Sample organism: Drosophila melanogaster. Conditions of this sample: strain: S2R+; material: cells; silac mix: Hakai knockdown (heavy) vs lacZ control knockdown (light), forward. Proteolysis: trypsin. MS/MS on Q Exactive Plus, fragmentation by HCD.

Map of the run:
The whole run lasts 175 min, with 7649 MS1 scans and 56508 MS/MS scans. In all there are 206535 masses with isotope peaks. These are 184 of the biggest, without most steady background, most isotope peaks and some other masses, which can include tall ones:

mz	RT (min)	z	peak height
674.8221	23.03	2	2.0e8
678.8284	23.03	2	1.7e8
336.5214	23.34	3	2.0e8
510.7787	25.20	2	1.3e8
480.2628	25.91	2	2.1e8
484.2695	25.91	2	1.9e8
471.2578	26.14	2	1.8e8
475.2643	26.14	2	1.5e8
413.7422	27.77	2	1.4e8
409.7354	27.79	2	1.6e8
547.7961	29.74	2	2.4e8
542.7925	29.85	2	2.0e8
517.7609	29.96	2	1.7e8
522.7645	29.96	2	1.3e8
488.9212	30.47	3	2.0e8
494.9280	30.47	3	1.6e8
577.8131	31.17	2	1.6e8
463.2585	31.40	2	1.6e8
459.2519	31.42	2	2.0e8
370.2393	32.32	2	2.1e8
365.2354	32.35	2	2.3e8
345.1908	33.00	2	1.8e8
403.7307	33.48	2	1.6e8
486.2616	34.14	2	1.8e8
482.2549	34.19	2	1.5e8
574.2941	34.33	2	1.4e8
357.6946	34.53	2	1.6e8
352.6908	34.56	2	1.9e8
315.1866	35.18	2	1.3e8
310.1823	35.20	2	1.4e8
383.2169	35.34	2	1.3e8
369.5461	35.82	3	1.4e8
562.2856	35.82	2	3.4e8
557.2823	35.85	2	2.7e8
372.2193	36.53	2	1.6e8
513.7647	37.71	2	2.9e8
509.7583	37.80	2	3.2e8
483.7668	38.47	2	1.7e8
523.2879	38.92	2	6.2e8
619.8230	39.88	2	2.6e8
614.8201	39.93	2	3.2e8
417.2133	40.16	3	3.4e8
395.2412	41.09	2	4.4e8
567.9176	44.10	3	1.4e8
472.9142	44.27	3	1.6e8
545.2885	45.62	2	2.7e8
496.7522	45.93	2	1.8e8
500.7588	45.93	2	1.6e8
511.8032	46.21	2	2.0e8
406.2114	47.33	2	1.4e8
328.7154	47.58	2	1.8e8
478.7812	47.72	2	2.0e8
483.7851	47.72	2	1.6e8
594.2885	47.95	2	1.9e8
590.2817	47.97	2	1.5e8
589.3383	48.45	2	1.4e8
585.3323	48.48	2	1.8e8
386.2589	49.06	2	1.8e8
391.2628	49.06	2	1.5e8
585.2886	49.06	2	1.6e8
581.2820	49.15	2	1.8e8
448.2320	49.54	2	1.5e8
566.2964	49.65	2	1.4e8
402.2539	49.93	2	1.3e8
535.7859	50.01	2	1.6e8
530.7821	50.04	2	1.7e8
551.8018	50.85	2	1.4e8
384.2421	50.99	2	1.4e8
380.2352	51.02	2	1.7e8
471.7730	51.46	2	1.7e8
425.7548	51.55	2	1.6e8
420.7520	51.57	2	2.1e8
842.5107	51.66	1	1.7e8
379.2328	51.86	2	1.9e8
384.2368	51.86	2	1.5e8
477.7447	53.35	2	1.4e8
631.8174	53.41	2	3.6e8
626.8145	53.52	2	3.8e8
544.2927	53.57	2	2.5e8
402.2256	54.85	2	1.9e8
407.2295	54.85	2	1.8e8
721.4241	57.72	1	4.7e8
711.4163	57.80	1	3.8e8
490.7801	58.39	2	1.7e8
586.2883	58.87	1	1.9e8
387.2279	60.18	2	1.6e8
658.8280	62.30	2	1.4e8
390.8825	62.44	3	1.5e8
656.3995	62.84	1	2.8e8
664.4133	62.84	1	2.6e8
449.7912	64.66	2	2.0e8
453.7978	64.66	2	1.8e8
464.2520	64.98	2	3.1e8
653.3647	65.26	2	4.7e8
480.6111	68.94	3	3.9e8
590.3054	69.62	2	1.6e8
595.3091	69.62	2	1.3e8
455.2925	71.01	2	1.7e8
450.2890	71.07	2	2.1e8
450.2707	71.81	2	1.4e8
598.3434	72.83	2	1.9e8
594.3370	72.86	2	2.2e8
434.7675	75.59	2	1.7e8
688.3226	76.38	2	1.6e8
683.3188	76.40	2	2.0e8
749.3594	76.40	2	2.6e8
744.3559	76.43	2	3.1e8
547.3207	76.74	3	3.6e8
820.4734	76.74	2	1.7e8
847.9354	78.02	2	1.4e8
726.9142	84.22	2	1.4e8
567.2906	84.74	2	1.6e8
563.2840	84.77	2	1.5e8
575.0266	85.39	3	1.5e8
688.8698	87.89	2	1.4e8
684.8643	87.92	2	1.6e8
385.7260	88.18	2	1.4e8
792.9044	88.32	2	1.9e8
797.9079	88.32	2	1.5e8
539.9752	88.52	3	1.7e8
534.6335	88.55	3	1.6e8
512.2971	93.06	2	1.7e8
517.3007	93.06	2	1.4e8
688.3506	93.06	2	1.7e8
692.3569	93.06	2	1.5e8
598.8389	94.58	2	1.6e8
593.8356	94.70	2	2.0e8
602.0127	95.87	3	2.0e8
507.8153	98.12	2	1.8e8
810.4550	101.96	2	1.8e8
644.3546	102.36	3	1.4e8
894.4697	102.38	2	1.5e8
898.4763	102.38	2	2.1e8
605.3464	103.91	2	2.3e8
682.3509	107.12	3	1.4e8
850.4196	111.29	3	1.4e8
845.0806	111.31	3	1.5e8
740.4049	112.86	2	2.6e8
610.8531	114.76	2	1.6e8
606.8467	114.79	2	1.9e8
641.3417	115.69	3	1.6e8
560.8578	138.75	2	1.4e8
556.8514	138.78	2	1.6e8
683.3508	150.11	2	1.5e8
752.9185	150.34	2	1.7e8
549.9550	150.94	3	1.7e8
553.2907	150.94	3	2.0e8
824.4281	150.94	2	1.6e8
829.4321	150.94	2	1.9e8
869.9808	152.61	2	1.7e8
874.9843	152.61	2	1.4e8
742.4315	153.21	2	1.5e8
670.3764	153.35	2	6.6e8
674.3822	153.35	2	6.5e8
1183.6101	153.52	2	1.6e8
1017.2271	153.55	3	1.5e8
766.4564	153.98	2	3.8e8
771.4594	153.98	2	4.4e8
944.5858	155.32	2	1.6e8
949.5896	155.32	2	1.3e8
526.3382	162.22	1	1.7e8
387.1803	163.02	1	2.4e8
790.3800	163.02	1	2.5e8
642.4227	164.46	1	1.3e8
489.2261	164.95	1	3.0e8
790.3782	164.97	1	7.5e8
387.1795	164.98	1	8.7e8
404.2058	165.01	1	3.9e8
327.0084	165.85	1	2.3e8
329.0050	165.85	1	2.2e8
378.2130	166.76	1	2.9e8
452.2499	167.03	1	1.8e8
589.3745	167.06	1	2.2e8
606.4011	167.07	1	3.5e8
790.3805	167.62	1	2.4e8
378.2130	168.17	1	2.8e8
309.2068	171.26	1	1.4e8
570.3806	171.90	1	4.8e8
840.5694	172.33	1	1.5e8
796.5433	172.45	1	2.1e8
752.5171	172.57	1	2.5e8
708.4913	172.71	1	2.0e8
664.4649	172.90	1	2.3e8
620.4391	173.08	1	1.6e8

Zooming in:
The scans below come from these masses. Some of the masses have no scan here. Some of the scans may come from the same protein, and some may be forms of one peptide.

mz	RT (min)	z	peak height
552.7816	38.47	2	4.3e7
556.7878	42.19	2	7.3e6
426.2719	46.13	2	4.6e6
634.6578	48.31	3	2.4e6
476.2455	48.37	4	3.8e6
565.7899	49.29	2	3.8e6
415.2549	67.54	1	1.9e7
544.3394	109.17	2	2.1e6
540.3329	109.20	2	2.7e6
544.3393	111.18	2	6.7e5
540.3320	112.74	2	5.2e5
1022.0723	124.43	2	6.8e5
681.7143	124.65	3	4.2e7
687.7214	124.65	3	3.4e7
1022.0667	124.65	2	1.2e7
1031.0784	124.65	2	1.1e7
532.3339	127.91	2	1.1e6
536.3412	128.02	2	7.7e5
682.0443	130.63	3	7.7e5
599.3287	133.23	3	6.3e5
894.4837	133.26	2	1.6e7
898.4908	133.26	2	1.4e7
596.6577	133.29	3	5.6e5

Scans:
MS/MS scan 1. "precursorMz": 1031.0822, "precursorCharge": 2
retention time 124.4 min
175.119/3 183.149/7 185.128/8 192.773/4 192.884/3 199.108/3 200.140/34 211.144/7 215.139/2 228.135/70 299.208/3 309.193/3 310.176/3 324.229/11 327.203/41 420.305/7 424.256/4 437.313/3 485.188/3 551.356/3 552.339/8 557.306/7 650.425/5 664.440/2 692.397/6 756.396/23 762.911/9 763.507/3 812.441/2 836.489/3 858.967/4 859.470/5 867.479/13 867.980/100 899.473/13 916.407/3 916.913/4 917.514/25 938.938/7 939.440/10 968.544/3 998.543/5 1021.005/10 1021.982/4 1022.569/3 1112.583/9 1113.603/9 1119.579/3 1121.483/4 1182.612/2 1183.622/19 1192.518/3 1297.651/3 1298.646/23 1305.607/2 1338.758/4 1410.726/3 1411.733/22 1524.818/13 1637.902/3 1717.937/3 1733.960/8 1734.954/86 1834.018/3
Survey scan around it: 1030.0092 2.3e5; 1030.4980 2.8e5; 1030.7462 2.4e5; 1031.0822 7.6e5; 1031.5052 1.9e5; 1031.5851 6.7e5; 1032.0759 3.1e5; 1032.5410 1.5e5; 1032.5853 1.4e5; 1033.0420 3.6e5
Top hit: NIVPILLDANVSNYDK[+8.0142]VR[+10.0083]
Match confidence: secure
Fragment annotation: y15 2+ 867.980; y15 1734.954; b2 228.135; b3 327.203; a2 200.140; y16 2+ 917.514; y11 1298.646; y12 1411.733; y10 1183.622; y7 899.473; y13 1524.818; int(PIL) 324.229; y13 2+ 762.911; y9 1112.583; int(PILLD) 552.339; y1 185.128; int(PI-CO) 183.149; y3 420.305; int(PI) 211.144; y8 998.543; b6 650.425; y15-NH3 2+ 859.470; b4 424.256; y15-H2O 2+ 858.967; int(PILL) 437.313; y14 1637.902; b7 763.507; a3 299.208; precursor-NH3 2+ 1022.569; y15-NH3 1717.937; y16 1834.018; b3-H2O 309.193; b3-NH3 310.176; y6 812.441

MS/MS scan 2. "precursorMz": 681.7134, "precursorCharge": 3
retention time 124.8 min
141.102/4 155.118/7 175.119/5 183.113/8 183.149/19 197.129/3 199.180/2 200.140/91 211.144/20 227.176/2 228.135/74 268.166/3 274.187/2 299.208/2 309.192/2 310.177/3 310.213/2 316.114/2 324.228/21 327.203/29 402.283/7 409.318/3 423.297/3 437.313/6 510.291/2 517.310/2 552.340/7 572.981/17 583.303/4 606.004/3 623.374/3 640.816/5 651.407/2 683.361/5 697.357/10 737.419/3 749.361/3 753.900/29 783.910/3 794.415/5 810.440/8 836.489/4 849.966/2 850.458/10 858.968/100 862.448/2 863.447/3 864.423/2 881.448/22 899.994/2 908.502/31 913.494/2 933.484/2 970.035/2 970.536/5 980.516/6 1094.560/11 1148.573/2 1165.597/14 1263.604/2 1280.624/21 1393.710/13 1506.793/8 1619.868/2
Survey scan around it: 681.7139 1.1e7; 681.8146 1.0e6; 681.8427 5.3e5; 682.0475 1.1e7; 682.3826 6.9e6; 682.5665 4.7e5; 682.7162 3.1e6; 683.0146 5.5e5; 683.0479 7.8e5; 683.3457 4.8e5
Against scan 1, the neutral mass is about 18.03 Da lighter. The peaks in common include that scan's b2 and b3. Moved by the same mass: that scan's y3 to 402.283, y6 to 794.415, y7 to 881.448, y8 to 980.516, y9 to 1094.560.
Top hit: NIVPILLDANVSNYDKVR
Match confidence: secure
Fragment annotation: y15 2+ 858.968; a2 200.140; b2 228.135; y16 2+ 908.502; b3 327.203; y13 2+ 753.900; y7 881.448; y11 1280.624; int(PIL) 324.228; int(PI) 211.144; int(PI-CO) 183.149; y15 3+ 572.981; y10 1165.597; y12 1393.710; y9 1094.560; y15-NH3 2+ 850.458; y12 2+ 697.357; y13 1506.793; y14 2+ 810.440; int(PILLD) 552.340; y3 402.283; y8 980.516; int(PILL) 437.313; y11 2+ 640.816; y1 175.119; y6 794.415; y10 2+ 583.303; int(IVPI) 423.297; b3-NH3 310.177; y16 3+ 606.004; int(VP) 197.129; int(PILLDA) 623.374; y16-NH3 2+ 899.994; y15-H2O 2+ 849.966; b3-H2O 309.192; y2 274.187; y4 517.310; int(IL) 227.176; int(IVP) 310.213; int(IL-CO) 199.180; y11-NH3 1263.604; y10-NH3 1148.573; y14 1619.868; y7-NH3 864.423; a3 299.208

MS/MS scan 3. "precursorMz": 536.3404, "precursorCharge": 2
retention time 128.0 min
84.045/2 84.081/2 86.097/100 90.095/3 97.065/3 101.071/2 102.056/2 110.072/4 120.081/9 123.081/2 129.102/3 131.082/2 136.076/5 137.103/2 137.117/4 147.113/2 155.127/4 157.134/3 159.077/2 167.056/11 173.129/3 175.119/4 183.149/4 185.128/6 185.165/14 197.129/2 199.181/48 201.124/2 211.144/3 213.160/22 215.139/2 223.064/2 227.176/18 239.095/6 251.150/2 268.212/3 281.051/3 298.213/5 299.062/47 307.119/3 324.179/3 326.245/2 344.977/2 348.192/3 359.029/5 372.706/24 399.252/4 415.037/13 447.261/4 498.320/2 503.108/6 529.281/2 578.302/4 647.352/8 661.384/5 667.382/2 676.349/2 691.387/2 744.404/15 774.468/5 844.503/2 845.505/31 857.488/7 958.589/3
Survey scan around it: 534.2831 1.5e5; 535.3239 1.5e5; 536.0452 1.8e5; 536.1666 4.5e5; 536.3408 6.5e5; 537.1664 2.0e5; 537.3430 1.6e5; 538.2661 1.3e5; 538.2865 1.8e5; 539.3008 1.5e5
Top hit: IIALYVMIK[+8.0142]
Match confidence: secure
Fragment annotation: L/I immonium 86.097; a2 199.181; y7 845.505; b2 227.176; int(IA) 185.128; b3 298.213; y6 774.468; Y immonium 136.076; y5 661.384; y1 155.127; int(ALYV) 447.261; y1-H2O 137.117; y3 399.252; int(IA-CO) 157.134; y8 958.589; int(ALY) 348.192; y2 268.212; y4 498.320

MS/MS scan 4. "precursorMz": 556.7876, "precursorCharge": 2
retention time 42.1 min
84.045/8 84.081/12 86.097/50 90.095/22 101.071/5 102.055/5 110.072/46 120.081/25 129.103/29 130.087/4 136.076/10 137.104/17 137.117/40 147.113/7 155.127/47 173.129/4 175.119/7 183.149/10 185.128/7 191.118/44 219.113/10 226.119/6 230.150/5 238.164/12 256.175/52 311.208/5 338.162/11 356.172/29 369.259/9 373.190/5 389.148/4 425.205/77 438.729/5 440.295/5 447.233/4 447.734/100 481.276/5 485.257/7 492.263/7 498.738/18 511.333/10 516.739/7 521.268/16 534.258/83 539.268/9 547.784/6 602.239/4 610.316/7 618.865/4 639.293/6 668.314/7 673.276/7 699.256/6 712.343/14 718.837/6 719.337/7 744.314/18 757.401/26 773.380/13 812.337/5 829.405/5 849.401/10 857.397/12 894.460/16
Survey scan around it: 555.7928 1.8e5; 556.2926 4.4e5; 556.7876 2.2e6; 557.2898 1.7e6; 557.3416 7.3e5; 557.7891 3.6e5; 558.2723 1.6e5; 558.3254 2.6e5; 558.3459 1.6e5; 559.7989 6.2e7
Top hit: no reliable match

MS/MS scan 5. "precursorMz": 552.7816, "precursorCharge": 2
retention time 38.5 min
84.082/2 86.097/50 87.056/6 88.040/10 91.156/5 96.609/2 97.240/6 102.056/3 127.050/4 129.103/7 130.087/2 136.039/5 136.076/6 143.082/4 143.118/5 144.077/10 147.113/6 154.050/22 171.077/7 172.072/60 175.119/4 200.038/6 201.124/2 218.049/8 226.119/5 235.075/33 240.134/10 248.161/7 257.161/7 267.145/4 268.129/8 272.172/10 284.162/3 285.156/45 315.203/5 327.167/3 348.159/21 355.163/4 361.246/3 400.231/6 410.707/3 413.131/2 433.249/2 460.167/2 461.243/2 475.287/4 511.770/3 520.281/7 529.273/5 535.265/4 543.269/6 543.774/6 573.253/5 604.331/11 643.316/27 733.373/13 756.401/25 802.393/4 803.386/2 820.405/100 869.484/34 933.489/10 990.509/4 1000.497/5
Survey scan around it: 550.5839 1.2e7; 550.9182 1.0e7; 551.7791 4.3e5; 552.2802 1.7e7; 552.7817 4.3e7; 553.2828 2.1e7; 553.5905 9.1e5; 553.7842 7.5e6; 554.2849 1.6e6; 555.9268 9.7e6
Top hit: NGISEENLTK
Match confidence: secure
Fragment annotation: y7 820.405; b2 172.072; L/I immonium 86.097; b3 285.156; y6 733.373; y5 604.331; a2 144.077; y8 933.489; b3-NH3 268.129; y2 248.161; y1-H2O 129.103; a3 257.161; a1 87.056; precursor-H2O 2+ 543.774; y1 147.113; y4 475.287; b4-NH3 355.163; y9 990.509; y7-H2O 802.393; b3-H2O 267.145; y3 361.246; E immonium 102.056; y7 2+ 410.707; int(SEEN) 460.167; y7-NH3 803.386; y1-NH3 130.087; K-NH3 immonium 84.082; int(IS) 201.124
Apparently also in the isolation window: SM[+15.9949]LLNEQPR (2+, m/z 552.28): y1 175.119; b2 235.075; y2 272.172; b3 348.159; y3 400.231; b4 461.243; y4 529.273; y5 643.316; y6 756.401; y7 869.484

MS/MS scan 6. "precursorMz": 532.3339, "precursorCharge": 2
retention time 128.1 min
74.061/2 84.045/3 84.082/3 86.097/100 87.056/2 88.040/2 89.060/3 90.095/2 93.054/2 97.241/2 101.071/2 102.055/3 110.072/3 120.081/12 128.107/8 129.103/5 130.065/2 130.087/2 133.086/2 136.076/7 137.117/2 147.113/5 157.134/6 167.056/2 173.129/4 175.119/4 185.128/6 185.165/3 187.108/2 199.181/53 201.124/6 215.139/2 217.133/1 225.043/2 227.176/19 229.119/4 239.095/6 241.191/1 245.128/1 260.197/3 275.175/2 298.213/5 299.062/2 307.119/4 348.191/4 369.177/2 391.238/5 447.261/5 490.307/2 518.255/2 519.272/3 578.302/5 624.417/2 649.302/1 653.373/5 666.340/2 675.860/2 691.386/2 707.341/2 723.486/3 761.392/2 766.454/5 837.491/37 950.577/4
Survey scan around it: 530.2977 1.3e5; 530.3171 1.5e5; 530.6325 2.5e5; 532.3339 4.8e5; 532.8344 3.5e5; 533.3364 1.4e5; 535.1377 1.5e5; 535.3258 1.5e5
Compared with scan 3, the neutral mass is about 8.01 Da lighter. Recurring here: that scan's b2 and b3. Moved by the same mass: scan 3's y1 to 147.113, y2 to 260.197, y3 to 391.238, y4 to 490.307, y5 to 653.373.
Top hit: IIALYVMIK
Match confidence: secure
Fragment annotation: L/I immonium 86.097; a2 199.181; y7 837.491; b2 227.176; Y immonium 136.076; int(IA-CO) 157.134; int(IA) 185.128; b3 298.213; y6 766.454; y3 391.238; int(ALYV) 447.261; y5 653.373; y1-H2O 129.103; y1 147.113; int(ALY) 348.191; y8 950.577; y2 260.197; K-NH3 immonium 84.082; y4 490.307; y1-NH3 130.087

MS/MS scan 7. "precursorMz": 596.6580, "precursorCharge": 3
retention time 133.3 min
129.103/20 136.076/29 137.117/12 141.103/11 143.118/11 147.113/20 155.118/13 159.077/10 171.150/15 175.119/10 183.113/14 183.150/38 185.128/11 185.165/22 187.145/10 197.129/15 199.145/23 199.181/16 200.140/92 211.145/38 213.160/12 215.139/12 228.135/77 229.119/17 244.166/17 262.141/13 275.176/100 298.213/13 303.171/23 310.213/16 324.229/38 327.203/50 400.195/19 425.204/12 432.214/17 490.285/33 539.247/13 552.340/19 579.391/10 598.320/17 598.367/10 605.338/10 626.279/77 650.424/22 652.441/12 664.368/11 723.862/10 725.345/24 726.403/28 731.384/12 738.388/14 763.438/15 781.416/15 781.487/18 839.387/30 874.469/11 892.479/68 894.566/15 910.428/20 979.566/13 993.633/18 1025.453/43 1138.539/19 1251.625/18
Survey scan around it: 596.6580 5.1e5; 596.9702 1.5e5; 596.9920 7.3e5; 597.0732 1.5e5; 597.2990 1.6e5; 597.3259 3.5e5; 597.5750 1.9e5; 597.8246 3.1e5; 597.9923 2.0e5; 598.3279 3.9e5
Compared with scan 2, the neutral mass is about 255.17 Da lighter. Recurring here: that scan's b2 and b3. Moved by the same mass: that scan's y3 to 147.113 (y1 here), y4 to 262.141 (y2 here), y6 to 539.247 (y4 here), y7 to 626.279 (y5 here), y8 to 725.345 (y6 here).
Top hit: NIVPILLDANVSNYDK
Match confidence: secure
Fragment annotation: a2 200.140; y5 626.279; b2 228.135; b3 327.203; y9 1025.453; int(PIL) 324.229; y7 839.387; Y immonium 136.076; y6 725.345; b6 650.424; y1 147.113; y1-H2O 129.103; y8 910.428; y10 1138.539; int(PILLD) 552.340; y11 1251.625; int(IVP) 310.213; y4 539.247; y2 262.141; y3 425.204; y13 2+ 731.384

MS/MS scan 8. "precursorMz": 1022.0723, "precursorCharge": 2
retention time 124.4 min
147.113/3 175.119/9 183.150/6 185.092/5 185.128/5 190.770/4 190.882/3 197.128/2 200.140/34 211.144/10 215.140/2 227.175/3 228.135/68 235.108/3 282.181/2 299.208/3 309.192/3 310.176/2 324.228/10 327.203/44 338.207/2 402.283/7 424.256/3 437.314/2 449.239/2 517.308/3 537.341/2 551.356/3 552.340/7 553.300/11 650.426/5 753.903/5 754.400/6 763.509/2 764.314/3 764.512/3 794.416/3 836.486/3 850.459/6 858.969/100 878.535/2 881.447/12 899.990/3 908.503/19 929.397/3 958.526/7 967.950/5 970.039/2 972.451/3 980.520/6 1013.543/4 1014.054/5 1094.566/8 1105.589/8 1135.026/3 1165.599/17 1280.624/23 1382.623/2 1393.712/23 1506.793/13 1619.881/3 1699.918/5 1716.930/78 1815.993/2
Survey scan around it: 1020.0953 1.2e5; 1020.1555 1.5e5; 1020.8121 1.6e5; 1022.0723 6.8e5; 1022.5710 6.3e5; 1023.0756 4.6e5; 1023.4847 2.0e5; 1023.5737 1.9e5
The same neutral mass as scan 2, at another charge and at about the same time. Shared peaks include that scan's y10, y11, y12, y13, y13 2+, y14, y15 2+ and y16 2+.
Top hit: NIVPILLDANVSNYDKVR
Match confidence: secure
Fragment annotation: y15 2+ 858.969; y15 1716.930; b2 228.135; b3 327.203; a2 200.140; y12 1393.712; y11 1280.624; y16 2+ 908.503; y10 1165.599; y13 1506.793; y7 881.447; int(PIL) 324.228; int(PI) 211.144; y1 175.119; y9 1094.566; y3 402.283; int(PILLD) 552.340; y13 2+ isotope 754.400; int(PI-CO) 183.150; y8 980.520; y15-NH3 2+ 850.459; b6 650.426; y13 2+ 753.903; y15-NH3 1699.918; int(IL) 227.175; a3 299.208; y4 517.308; y6 794.416; y14 1619.881; y16-NH3 2+ 899.990; b4 424.256; b3-H2O 309.192; b5 537.341; int(PILL) 437.314; y16 1815.993; b8 878.535; b3-NH3 310.176; int(VP) 197.128; b7 763.509

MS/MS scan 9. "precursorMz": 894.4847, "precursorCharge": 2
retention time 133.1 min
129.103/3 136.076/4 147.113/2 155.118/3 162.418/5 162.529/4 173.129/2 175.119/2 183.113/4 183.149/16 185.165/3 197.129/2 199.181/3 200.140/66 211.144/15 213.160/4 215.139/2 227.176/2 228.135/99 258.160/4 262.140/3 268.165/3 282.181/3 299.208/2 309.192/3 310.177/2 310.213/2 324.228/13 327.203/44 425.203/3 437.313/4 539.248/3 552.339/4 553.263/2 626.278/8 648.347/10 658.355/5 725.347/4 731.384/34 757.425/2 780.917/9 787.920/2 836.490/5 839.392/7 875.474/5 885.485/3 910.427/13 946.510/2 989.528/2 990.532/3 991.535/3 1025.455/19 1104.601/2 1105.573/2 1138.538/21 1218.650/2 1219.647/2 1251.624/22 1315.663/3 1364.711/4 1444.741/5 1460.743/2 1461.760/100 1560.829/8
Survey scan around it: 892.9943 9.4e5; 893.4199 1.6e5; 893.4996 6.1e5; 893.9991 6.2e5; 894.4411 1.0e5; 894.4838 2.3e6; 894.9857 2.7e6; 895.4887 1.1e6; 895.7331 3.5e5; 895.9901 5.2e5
The same neutral mass as scan 7, at another charge and at about the same time. The peaks in common include scan 7's y5, y6, y7, y8, y9, y10, y11 and y13 2+.
Top hit: NIVPILLDANVSNYDK
Match confidence: secure
Fragment annotation: y13 1461.760; b2 228.135; a2 200.140; b3 327.203; y13 2+ 731.384; y11 1251.624; y10 1138.538; y9 1025.455; int(PI-CO) 183.149; int(PI) 211.144; y8 910.427; int(PIL) 324.228; y14 2+ 780.917; y14 1560.829; y5 626.278; y7 839.392; y13-NH3 1444.741; int(PILLD) 552.339; int(IV) 213.160; y12 1364.711; int(PILL) 437.313; Y immonium 136.076; y6 725.347; b3-H2O 309.192; y1-H2O 129.103; y4 539.248; int(IV-CO) 185.165; y3 425.203; y2 262.140; int(IL-CO) 199.181; int(IVP) 310.213; y1 147.113; a3 299.208; b3-NH3 310.177; int(VP) 197.129; int(IL) 227.176

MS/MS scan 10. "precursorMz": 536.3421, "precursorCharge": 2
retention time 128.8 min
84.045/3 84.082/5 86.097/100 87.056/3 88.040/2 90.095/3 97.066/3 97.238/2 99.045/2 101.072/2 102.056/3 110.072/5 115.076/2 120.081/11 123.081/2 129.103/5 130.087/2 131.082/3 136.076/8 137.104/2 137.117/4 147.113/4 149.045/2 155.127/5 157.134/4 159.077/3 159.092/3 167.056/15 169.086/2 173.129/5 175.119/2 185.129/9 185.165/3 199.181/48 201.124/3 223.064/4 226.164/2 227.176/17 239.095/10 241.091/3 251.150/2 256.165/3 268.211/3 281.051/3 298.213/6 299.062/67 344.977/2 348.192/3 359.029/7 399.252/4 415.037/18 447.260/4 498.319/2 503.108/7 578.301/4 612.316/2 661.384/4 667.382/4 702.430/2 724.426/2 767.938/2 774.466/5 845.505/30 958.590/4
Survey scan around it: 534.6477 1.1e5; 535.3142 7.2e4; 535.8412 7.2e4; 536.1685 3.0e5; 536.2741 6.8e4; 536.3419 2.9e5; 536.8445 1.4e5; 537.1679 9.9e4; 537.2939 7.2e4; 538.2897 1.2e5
Same precursor as scan 3. The peaks in common include that scan's y1, y2, y3, y4, y5, y6, y7 and y8.
Top hit: IIALYVMIK[+8.0142]
Match confidence: secure
Fragment annotation: L/I immonium 86.097; a2 199.181; y7 845.505; b2 227.176; int(IA) 185.129; Y immonium 136.076; b3 298.213; y6 774.466; y1 155.127; int(ALYV) 447.260; int(IA-CO) 157.134; y5 661.384; y1-H2O 137.117; y3 399.252; y8 958.590; int(ALY) 348.192; y2 268.211; y4 498.319

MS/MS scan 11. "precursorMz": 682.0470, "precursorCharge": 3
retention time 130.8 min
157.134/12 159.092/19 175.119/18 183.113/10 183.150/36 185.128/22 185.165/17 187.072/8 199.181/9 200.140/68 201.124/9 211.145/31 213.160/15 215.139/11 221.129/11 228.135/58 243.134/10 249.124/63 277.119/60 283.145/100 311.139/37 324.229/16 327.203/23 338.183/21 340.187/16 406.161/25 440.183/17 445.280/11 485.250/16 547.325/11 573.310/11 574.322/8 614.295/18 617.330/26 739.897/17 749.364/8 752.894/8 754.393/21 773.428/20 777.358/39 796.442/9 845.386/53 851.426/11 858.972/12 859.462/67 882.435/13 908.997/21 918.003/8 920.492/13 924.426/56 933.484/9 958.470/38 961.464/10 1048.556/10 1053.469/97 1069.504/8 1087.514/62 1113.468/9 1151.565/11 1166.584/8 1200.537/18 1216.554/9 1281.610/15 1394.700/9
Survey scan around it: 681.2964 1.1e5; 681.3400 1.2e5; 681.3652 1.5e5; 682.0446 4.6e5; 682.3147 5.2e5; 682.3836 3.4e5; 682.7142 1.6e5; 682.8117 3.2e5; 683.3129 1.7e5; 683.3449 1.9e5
Compared with scan 8, the neutral mass is about 0.99 Da heavier. Shared peaks include scan 8's b2, b3 and y1. Moved by the same mass, divided by the ion's charge: scan 8's y7 to 882.435, y10 to 1166.584, y11 to 1281.610, y12 to 1394.700, y13 2+ to 754.393.
Top hit: NIVPILLDANVSN[+0.9840]YDKVR
Match confidence: favoured
Fragment annotation: a2 200.140; y15 2+ 859.462; b2 228.135; b3 327.203; y16 2+ 908.997; y13 2+ 754.393; y1 175.119; int(PIL) 324.229; y11 1281.610; y7 882.435; y15 3+ 573.310; y12 1394.700; y10 1166.584

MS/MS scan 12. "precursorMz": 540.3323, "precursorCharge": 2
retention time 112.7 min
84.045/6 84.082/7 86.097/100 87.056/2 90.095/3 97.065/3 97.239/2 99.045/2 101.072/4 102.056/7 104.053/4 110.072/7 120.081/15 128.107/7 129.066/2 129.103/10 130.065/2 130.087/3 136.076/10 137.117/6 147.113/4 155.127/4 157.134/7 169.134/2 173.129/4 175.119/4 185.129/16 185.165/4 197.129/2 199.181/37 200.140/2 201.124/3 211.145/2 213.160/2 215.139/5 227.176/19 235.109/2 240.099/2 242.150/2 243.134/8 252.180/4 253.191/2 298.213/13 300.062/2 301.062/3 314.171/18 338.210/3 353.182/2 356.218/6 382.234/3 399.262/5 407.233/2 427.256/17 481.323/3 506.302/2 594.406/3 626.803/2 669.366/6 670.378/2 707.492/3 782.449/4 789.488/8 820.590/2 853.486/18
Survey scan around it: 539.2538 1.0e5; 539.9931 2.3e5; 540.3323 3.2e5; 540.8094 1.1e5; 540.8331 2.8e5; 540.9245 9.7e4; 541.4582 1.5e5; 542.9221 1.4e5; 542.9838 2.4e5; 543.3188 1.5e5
Compared with scan 6, this peptide measures about 16.00 Da heavier. Shared peaks include scan 6's b2, b3 and y1. Moved by the same mass: that scan's y3 to 407.233, y4 to 506.302, y5 to 669.366, y6 to 782.449, y7 to 853.486.
Top hit: IIALYVM[+15.9949]IK
Match confidence: secure
Fragment annotation: L/I immonium 86.097; a2 199.181; b2 227.176; y7 853.486; int(IA) 185.129; b3 298.213; Y immonium 136.076; y1-H2O 129.103; y7-CH4SO 789.488; int(IA-CO) 157.134; K-NH3 immonium 84.082; y5 669.366; y6 782.449; y1 147.113; M immonium 104.053; y1-NH3 130.087; y4 506.302; y3 407.233

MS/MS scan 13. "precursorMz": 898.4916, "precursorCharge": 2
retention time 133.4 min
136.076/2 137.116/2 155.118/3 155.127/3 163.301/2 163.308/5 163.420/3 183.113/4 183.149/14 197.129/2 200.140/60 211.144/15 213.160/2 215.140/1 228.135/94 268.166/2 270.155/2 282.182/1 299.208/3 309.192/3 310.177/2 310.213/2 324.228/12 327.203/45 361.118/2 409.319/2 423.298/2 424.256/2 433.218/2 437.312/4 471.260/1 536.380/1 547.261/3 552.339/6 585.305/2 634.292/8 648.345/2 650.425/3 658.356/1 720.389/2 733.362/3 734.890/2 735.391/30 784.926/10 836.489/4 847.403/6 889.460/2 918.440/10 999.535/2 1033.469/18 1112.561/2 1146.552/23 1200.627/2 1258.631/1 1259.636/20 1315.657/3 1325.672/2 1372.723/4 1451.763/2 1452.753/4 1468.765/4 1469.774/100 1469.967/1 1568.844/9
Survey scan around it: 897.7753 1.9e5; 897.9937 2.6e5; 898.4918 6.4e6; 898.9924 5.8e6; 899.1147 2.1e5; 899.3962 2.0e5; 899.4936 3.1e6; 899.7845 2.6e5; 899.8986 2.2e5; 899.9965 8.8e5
Relative to scan 9, the neutral mass is about 8.01 Da heavier. Recurring here: scan 9's b2 and b3. Moved by the same mass: that scan's y1 to 155.127, y2 to 270.155, y3 to 433.218, y4 to 547.261, y5 to 634.292.
Top hit: NIVPILLDANVSNYDK[+8.0142]
Match confidence: secure
Fragment annotation: y13 1469.774; b2 228.135; a2 200.140; b3 327.203; y13 2+ 735.391; y10 1146.552; y11 1259.636; y9 1033.469; int(PI) 211.144; int(PI-CO) 183.149; int(PIL) 324.228; y8 918.440; y14 2+ 784.926; y14 1568.844; y5 634.292; y7 847.403; int(PILLD) 552.339; int(PILL) 437.312; y13-NH3 1452.753; y12 1372.723; y6 733.362; a3 299.208; y1 155.127; b6 650.425; b3-H2O 309.192; y4 547.261; y1-H2O 137.116; b3-NH3 310.177; int(IVP) 310.213; y13-H2O 1451.763; y3 433.218; int(IV) 213.160; int(VP) 197.129; b4 424.256; int(IVPI) 423.298; y2 270.155; Y immonium 136.076

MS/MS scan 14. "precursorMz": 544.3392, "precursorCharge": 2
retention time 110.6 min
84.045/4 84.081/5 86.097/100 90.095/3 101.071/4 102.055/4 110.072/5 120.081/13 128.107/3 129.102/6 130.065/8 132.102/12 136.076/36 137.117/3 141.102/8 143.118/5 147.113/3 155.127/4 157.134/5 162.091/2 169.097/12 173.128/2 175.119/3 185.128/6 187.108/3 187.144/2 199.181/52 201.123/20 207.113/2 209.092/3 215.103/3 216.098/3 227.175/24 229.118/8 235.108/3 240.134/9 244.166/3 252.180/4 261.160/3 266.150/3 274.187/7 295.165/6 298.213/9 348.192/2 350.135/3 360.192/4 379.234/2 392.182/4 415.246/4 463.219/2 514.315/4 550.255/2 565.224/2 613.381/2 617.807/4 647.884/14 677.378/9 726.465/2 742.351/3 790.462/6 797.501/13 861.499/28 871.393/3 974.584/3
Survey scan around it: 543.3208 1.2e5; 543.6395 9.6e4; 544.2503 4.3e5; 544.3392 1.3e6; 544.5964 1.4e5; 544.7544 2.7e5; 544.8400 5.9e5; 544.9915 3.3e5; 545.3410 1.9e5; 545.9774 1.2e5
Compared with scan 12, the neutral mass is about 8.01 Da heavier. Recurring here: that scan's b2 and b3. Shifted by that mass: that scan's y1 to 155.127, y3 to 415.246, y4 to 514.315, y5 to 677.378, y6 to 790.462.
Top hit: IIALYVM[+15.9949]IK[+8.0142]
Match confidence: secure
Fragment annotation: L/I immonium 86.097; a2 199.181; Y immonium 136.076; y7 861.499; b2 227.175; y7-CH4SO 797.501; y5 677.378; b3 298.213; int(IA) 185.128; y6 790.462; int(IA-CO) 157.134; y1 155.127; y4 514.315; y3 415.246; y1-H2O 137.117; y8 974.584; y5-CH4SO 613.381; int(ALY) 348.192; y6-CH4SO 726.465

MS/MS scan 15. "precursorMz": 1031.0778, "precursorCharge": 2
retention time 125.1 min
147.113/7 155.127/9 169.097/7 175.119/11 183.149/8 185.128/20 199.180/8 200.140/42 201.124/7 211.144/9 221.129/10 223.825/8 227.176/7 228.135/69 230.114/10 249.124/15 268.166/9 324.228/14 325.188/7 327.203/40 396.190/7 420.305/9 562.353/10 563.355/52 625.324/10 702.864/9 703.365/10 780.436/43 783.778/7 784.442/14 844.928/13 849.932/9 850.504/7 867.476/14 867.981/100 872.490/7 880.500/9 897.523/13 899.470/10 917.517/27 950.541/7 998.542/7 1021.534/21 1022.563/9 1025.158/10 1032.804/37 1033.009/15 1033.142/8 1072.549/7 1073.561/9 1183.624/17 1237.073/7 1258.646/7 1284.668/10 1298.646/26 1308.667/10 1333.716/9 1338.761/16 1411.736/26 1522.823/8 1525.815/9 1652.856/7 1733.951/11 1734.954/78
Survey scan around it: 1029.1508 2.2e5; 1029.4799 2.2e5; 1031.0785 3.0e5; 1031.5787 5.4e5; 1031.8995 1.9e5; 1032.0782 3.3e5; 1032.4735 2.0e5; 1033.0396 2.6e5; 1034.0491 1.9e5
The same precursor as scan 1. Shared peaks include scan 1's y7, y8, y10, y11, y12, y15, y15 2+ and y16 2+.
Top hit: NIVPILLDANVSNYDK[+8.0142]VR[+10.0083]
Match confidence: secure
Fragment annotation: y15 2+ 867.981; y15 1734.954; b2 228.135; a2 200.140; b3 327.203; y16 2+ 917.517; y11 1298.646; y12 1411.736; y1 185.128; y10 1183.624; int(PIL) 324.228; y7 899.470; y3 420.305; int(PI) 211.144; precursor-NH3 2+ 1022.563; int(IL-CO) 199.180; int(PI-CO) 183.149; int(IL) 227.176; y8 998.542

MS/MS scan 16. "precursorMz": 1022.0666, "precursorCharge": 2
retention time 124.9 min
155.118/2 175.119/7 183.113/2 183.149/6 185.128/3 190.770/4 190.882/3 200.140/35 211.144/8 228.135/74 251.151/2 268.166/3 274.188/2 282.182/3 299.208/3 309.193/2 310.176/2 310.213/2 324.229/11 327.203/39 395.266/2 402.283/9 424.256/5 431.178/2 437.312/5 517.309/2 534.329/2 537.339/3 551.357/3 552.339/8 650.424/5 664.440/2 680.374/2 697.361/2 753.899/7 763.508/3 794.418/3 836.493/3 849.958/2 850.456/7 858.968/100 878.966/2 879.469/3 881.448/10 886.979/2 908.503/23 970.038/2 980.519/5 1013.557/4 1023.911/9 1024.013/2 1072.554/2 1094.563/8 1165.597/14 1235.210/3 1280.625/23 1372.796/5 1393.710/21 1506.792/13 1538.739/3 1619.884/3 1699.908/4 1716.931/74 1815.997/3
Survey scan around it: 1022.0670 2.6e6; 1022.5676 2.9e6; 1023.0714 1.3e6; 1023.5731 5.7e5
The same neutral mass as scan 2, at another charge and at about the same time. The peaks in common include that scan's y11, y12, y12 2+, y13, y13 2+, y14, y15 2+ and y16 2+.
Top hit: NIVPILLDANVSNYDKVR
Match confidence: secure
Fragment annotation: y15 2+ 858.968; y15 1716.931; b2 228.135; b3 327.203; a2 200.140; y16 2+ 908.503; y11 1280.625; y12 1393.710; y10 1165.597; y13 1506.792; int(PIL) 324.229; y7 881.448; y3 402.283; int(PILLD) 552.339; y9 1094.563; int(PI) 211.144; y15-NH3 2+ 850.456; y1 175.119; y13 2+ 753.899; int(PI-CO) 183.149; b4 424.256; y8 980.519; b6 650.424; int(PILL) 437.312; precursor-NH3 2+ 1013.557; y15-NH3 1699.908; y16 1815.997; b5 537.339; y14 1619.884; b7 763.508; a3 299.208; y6 794.418; y15-H2O 2+ 849.958; y4 517.309; y2 274.188; b3-H2O 309.193; y12 2+ 697.361; y5 680.374; b3-NH3 310.176; int(IVP) 310.213

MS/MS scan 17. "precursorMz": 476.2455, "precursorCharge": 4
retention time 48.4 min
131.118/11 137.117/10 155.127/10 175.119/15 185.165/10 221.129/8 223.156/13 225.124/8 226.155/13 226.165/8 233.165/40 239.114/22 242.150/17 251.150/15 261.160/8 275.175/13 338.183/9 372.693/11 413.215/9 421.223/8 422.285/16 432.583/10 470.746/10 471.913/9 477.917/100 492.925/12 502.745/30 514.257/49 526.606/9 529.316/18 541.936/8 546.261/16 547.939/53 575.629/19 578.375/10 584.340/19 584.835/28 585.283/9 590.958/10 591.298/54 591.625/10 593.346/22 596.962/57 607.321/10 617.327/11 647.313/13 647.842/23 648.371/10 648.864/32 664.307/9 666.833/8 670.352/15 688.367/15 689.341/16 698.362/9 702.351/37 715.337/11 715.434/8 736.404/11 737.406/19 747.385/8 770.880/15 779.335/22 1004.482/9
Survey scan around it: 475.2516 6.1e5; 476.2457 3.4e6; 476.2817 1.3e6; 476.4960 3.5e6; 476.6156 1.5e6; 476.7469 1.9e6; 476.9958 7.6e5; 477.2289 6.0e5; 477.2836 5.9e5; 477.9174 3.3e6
Top hit: LFTHAQLSPKDQDM[+15.9949]VR
Match confidence: secure
Fragment annotation: y15 3+ 596.962; y14 3+ 547.939; y13 3+ 514.257; a2 233.165; y12 2+ 702.351; y8 2+ 502.745; y6 779.335; y9 2+ 546.261; y12-CH4SO 2+ 670.352; y1 175.119; y13 2+ 770.880; y6-CH4SO 715.337; y8-CH4SO 2+ 470.746; y8 1004.482; y5 664.307; b6 698.362; b2 261.160; y3 421.223; y11 2+ 666.833

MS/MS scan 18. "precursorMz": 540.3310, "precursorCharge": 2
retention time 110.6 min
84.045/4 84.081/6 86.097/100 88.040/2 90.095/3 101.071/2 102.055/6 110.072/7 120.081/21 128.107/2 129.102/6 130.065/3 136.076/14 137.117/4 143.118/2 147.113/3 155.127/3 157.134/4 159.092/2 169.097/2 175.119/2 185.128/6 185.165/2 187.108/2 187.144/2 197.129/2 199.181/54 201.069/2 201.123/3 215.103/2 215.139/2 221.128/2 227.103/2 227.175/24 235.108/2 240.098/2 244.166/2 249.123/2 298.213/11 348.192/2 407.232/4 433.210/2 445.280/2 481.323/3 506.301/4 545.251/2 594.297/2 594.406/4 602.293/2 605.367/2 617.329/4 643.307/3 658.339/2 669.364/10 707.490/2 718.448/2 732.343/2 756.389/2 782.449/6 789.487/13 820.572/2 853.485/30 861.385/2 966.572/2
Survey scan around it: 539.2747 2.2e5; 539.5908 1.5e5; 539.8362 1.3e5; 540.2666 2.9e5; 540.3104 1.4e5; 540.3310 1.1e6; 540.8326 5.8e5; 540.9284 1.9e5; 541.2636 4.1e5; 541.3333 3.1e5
The same precursor as scan 12, but 2 min earlier. Shared peaks include that scan's b2, b3, y1, y3, y4, y5, y6 and y7.
Top hit: IIALYVM[+15.9949]IK
Match confidence: secure
Fragment annotation: L/I immonium 86.097; a2 199.181; y7 853.485; b2 227.175; Y immonium 136.076; y7-CH4SO 789.487; b3 298.213; y5 669.364; y6 782.449; y1-H2O 129.102; int(IA) 185.128; K-NH3 immonium 84.081; y4 506.301; int(IA-CO) 157.134; y3 407.232; y1 147.113; y5-CH4SO 605.367; y8 966.572; y6-CH4SO 718.448; int(ALY) 348.192

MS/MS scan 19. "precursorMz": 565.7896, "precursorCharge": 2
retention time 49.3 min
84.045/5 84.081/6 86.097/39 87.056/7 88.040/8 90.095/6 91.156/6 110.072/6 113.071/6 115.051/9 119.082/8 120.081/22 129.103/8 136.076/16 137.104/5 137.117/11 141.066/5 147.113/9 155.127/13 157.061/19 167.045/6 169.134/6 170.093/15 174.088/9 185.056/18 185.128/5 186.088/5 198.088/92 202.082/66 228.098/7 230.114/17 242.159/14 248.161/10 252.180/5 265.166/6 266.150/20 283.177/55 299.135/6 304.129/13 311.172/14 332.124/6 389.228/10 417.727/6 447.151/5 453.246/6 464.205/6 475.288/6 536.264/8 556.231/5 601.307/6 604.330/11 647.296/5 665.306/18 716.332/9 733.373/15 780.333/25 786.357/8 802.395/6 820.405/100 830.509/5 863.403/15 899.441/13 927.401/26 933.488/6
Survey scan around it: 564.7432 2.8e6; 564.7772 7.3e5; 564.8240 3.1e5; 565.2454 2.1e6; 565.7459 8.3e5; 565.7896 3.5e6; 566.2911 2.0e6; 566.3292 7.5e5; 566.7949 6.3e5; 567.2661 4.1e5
Against scan 5, this peptide measures about 26.02 Da heavier. The peaks in common include that scan's y1, y2, y4, y5, y6, y7 and y8. Shifted by that mass: that scan's b2 to 198.088, b3 to 311.172.
Top hit: [+26.0157]-NGISEENLTK
Match confidence: probable
Fragment annotation: y7 820.405; b2 198.088; a3 283.177; L/I immonium 86.097; y6 733.373; a2 170.093; b3 311.172; y5 604.330; y2 248.161; y1 147.113; y1-H2O 129.103; N immonium 87.056; a1 113.071; y8 933.488; y7-H2O 802.395; y4 475.288; K-NH3 immonium 84.081; b1 141.066; E-H2O immonium 84.045

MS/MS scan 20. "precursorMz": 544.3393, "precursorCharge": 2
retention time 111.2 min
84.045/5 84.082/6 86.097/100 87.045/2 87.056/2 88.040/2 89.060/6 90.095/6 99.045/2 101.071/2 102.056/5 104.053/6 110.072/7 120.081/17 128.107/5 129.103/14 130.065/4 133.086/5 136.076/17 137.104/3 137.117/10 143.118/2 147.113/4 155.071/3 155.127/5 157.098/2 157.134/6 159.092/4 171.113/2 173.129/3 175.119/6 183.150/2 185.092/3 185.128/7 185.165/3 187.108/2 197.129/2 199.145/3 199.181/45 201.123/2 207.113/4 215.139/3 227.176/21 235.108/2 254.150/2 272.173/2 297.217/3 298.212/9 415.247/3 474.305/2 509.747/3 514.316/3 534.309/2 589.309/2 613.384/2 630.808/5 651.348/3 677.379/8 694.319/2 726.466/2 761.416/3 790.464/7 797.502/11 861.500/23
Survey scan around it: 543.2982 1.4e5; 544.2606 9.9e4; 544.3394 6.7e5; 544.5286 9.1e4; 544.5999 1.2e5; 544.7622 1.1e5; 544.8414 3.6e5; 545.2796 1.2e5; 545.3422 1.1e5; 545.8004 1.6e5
The same precursor as scan 14. Recurring here: that scan's b2, b3, y1, y3, y4, y5, y6 and y7.
Top hit: IIALYVM[+15.9949]IK[+8.0142]
Match confidence: secure
Fragment annotation: L/I immonium 86.097; a2 199.181; y7 861.500; b2 227.176; Y immonium 136.076; y7-CH4SO 797.502; y1-H2O 137.117; b3 298.212; y5 677.379; int(IA) 185.128; y6 790.464; M immonium 104.053; int(IA-CO) 157.134; y1 155.127; y3 415.247; y4 514.316; y5-CH4SO 613.384; y6-CH4SO 726.466

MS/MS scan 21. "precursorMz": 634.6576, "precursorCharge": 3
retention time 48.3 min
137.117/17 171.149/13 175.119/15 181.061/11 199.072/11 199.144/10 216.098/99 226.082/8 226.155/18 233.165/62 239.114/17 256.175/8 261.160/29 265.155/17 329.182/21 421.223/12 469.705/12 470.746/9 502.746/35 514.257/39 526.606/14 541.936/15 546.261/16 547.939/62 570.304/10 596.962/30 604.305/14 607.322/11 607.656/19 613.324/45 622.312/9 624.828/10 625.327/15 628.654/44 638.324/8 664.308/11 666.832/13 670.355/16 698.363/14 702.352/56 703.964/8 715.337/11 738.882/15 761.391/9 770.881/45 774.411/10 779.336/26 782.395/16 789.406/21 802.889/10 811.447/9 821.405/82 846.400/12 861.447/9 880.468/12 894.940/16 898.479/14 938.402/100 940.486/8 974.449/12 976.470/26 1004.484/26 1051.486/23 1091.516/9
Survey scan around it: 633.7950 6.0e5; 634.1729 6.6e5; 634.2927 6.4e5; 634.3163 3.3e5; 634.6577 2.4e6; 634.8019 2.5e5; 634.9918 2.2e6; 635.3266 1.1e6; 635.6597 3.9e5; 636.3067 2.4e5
The same neutral mass as scan 17, in a different charge state and at about the same time. The peaks in common include scan 17's y8 2+, y9 2+, y11 2+, y12 2+, y13 2+, y13 3+, y14 3+ and y15 3+.
Top hit: LFTHAQLSPKDQDM[+15.9949]VR
Match confidence: secure
Fragment annotation: y14 2+ 821.405; a2 233.165; y14 3+ 547.939; y12 2+ 702.352; y13 2+ 770.881; precursor-CH4SO 3+ 613.324; precursor-H2O 3+ 628.654; y13 3+ 514.257; y8 2+ 502.746; y15 3+ 596.962; b2 261.160; y8 1004.484; y6 779.336; y14-CH4SO 2+ 789.406; int(QLS) 329.182; y12-CH4SO 2+ 670.355; y15 2+ 894.940; y9 2+ 546.261; y13-CH4SO 2+ 738.882; y1 175.119; b8 898.479; b6 698.363; y11 2+ 666.832; y3 421.223; b8-H2O 880.468; y6-CH4SO 715.337; y5 664.308; b5 570.304; b7 811.447; y9 1091.516; y8-CH4SO 2+ 470.746; y8-CH4SO 940.486; y2-H2O 256.175

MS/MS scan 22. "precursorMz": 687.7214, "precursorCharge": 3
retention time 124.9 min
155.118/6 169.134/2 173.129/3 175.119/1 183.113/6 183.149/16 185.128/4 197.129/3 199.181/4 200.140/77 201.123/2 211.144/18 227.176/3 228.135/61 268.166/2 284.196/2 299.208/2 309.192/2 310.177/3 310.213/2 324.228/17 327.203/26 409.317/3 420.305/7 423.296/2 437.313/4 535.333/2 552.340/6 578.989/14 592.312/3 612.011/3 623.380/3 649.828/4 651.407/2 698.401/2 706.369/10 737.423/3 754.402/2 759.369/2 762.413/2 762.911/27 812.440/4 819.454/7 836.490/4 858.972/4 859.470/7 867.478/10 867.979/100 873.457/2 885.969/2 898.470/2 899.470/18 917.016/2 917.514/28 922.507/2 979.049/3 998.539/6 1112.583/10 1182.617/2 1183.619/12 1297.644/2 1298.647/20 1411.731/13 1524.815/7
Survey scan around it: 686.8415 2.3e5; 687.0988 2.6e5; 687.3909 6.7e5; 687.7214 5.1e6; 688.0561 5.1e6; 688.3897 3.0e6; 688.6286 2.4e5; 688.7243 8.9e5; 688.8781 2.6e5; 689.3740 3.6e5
Same neutral mass as scan 15, in a different charge state and at about the same time. The peaks in common include that scan's y3, y7, y8, y10, y11, y12, y15 2+ and y16 2+.
Top hit: NIVPILLDANVSNYDK[+8.0142]VR[+10.0083]
Match confidence: secure
Fragment annotation: y15 2+ 867.979; a2 200.140; b2 228.135; y16 2+ 917.514; y13 2+ 762.911; b3 327.203; y11 1298.647; int(PI) 211.144; y7 899.470; int(PIL) 324.228; int(PI-CO) 183.149; y15 3+ 578.989; y12 1411.731; y10 1183.619; y12 2+ 706.369; y9 1112.583; y14 2+ 819.454; y15-NH3 2+ 859.470; y13 1524.815; y3 420.305; int(PILLD) 552.340; y8 998.539; y11 2+ 649.828; y1 185.128; int(IL-CO) 199.181; y15-H2O 2+ 858.972; int(PILL) 437.313; y6 812.440; int(IL) 227.176; y10 2+ 592.312; y16 3+ 612.011; b3-NH3 310.177; int(VP) 197.129; int(PILLDA) 623.380; int(IVPI) 423.296; b3-H2O 309.192; y2 284.196; int(IVP) 310.213; y4 535.333; y5 698.401; y13-NH3 2+ 754.402; int(VP-CO) 169.134; a3 299.208

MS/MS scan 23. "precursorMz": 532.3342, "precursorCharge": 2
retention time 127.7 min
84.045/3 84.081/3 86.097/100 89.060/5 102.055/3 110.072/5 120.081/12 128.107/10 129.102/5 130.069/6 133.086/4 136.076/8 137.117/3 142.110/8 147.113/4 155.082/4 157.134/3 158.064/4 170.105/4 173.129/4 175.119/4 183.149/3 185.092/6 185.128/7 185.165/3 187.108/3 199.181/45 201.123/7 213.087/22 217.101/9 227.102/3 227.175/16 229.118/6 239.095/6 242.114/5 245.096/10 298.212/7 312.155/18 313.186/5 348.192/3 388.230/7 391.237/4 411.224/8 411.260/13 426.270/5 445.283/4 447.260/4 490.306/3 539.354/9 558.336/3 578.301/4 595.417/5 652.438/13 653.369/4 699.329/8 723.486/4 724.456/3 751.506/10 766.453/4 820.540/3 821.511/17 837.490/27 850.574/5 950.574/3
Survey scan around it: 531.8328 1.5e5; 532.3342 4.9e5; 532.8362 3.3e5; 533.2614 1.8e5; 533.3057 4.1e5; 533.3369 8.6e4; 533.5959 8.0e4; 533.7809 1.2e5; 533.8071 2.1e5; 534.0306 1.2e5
Same precursor as scan 6 and at about the same time. Shared peaks include that scan's b3, y1, y3, y4, y5, y6, y7 and y8.
Top hit: IIALYVMIK
Match confidence: secure
Fragment annotation: L/I immonium 86.097; a2 199.181; y7 837.490; b2 227.175; Y immonium 136.076; int(IA) 185.128; b3 298.212; y1-H2O 129.102; y6 766.453; int(ALYV) 447.260; y5 653.369; y1 147.113; y3 391.237; y8 950.574; int(IA-CO) 157.134; int(ALY) 348.192; K-NH3 immonium 84.081; y4 490.306

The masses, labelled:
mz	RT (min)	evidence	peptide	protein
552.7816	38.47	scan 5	NGISEENLTK	Rop
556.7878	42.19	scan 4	unassigned	-
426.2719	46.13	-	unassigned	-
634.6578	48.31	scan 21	LFTHAQLSPKDQDM[+15.9949]VR	Rop
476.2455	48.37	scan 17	LFTHAQLSPKDQDM[+15.9949]VR	Rop
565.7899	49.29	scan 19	[+26.0157]-NGISEENLTK	Rop
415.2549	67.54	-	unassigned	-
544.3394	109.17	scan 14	IIALYVM[+15.9949]IK[+8.0142]	Rop
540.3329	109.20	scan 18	IIALYVM[+15.9949]IK	Rop
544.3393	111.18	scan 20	IIALYVM[+15.9949]IK[+8.0142]	Rop
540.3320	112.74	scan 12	IIALYVM[+15.9949]IK	Rop
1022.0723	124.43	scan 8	NIVPILLDANVSNYDKVR	Rop
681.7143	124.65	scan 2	NIVPILLDANVSNYDKVR	Rop
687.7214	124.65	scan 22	NIVPILLDANVSNYDK[+8.0142]VR[+10.0083]	Rop
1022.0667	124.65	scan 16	NIVPILLDANVSNYDKVR	Rop
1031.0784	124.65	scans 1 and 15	NIVPILLDANVSNYDK[+8.0142]VR[+10.0083]	Rop
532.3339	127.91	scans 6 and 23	IIALYVMIK	Rop
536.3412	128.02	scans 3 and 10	IIALYVMIK[+8.0142]	Rop
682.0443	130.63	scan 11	NIVPILLDANVSN[+0.9840]YDKVR (uncertain)	Rop, if the peptide is right
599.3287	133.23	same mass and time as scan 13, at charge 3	NIVPILLDANVSNYDK[+8.0142]	Rop
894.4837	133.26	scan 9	NIVPILLDANVSNYDK	Rop
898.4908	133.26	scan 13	NIVPILLDANVSNYDK[+8.0142]	Rop
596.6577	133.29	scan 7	NIVPILLDANVSNYDK	Rop

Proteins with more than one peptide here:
- Scans 1, 2, 3, 5, 6, 7, 8, 9, 10, 12, 13, 14, 15, 16, 17, 18, 19, 20, 21, 22 and 23: 5 peptides of Protein ROP (Rop, Q07327). These scans cover residues 398-450 of its 597 residues. Scan 11 may belong here too.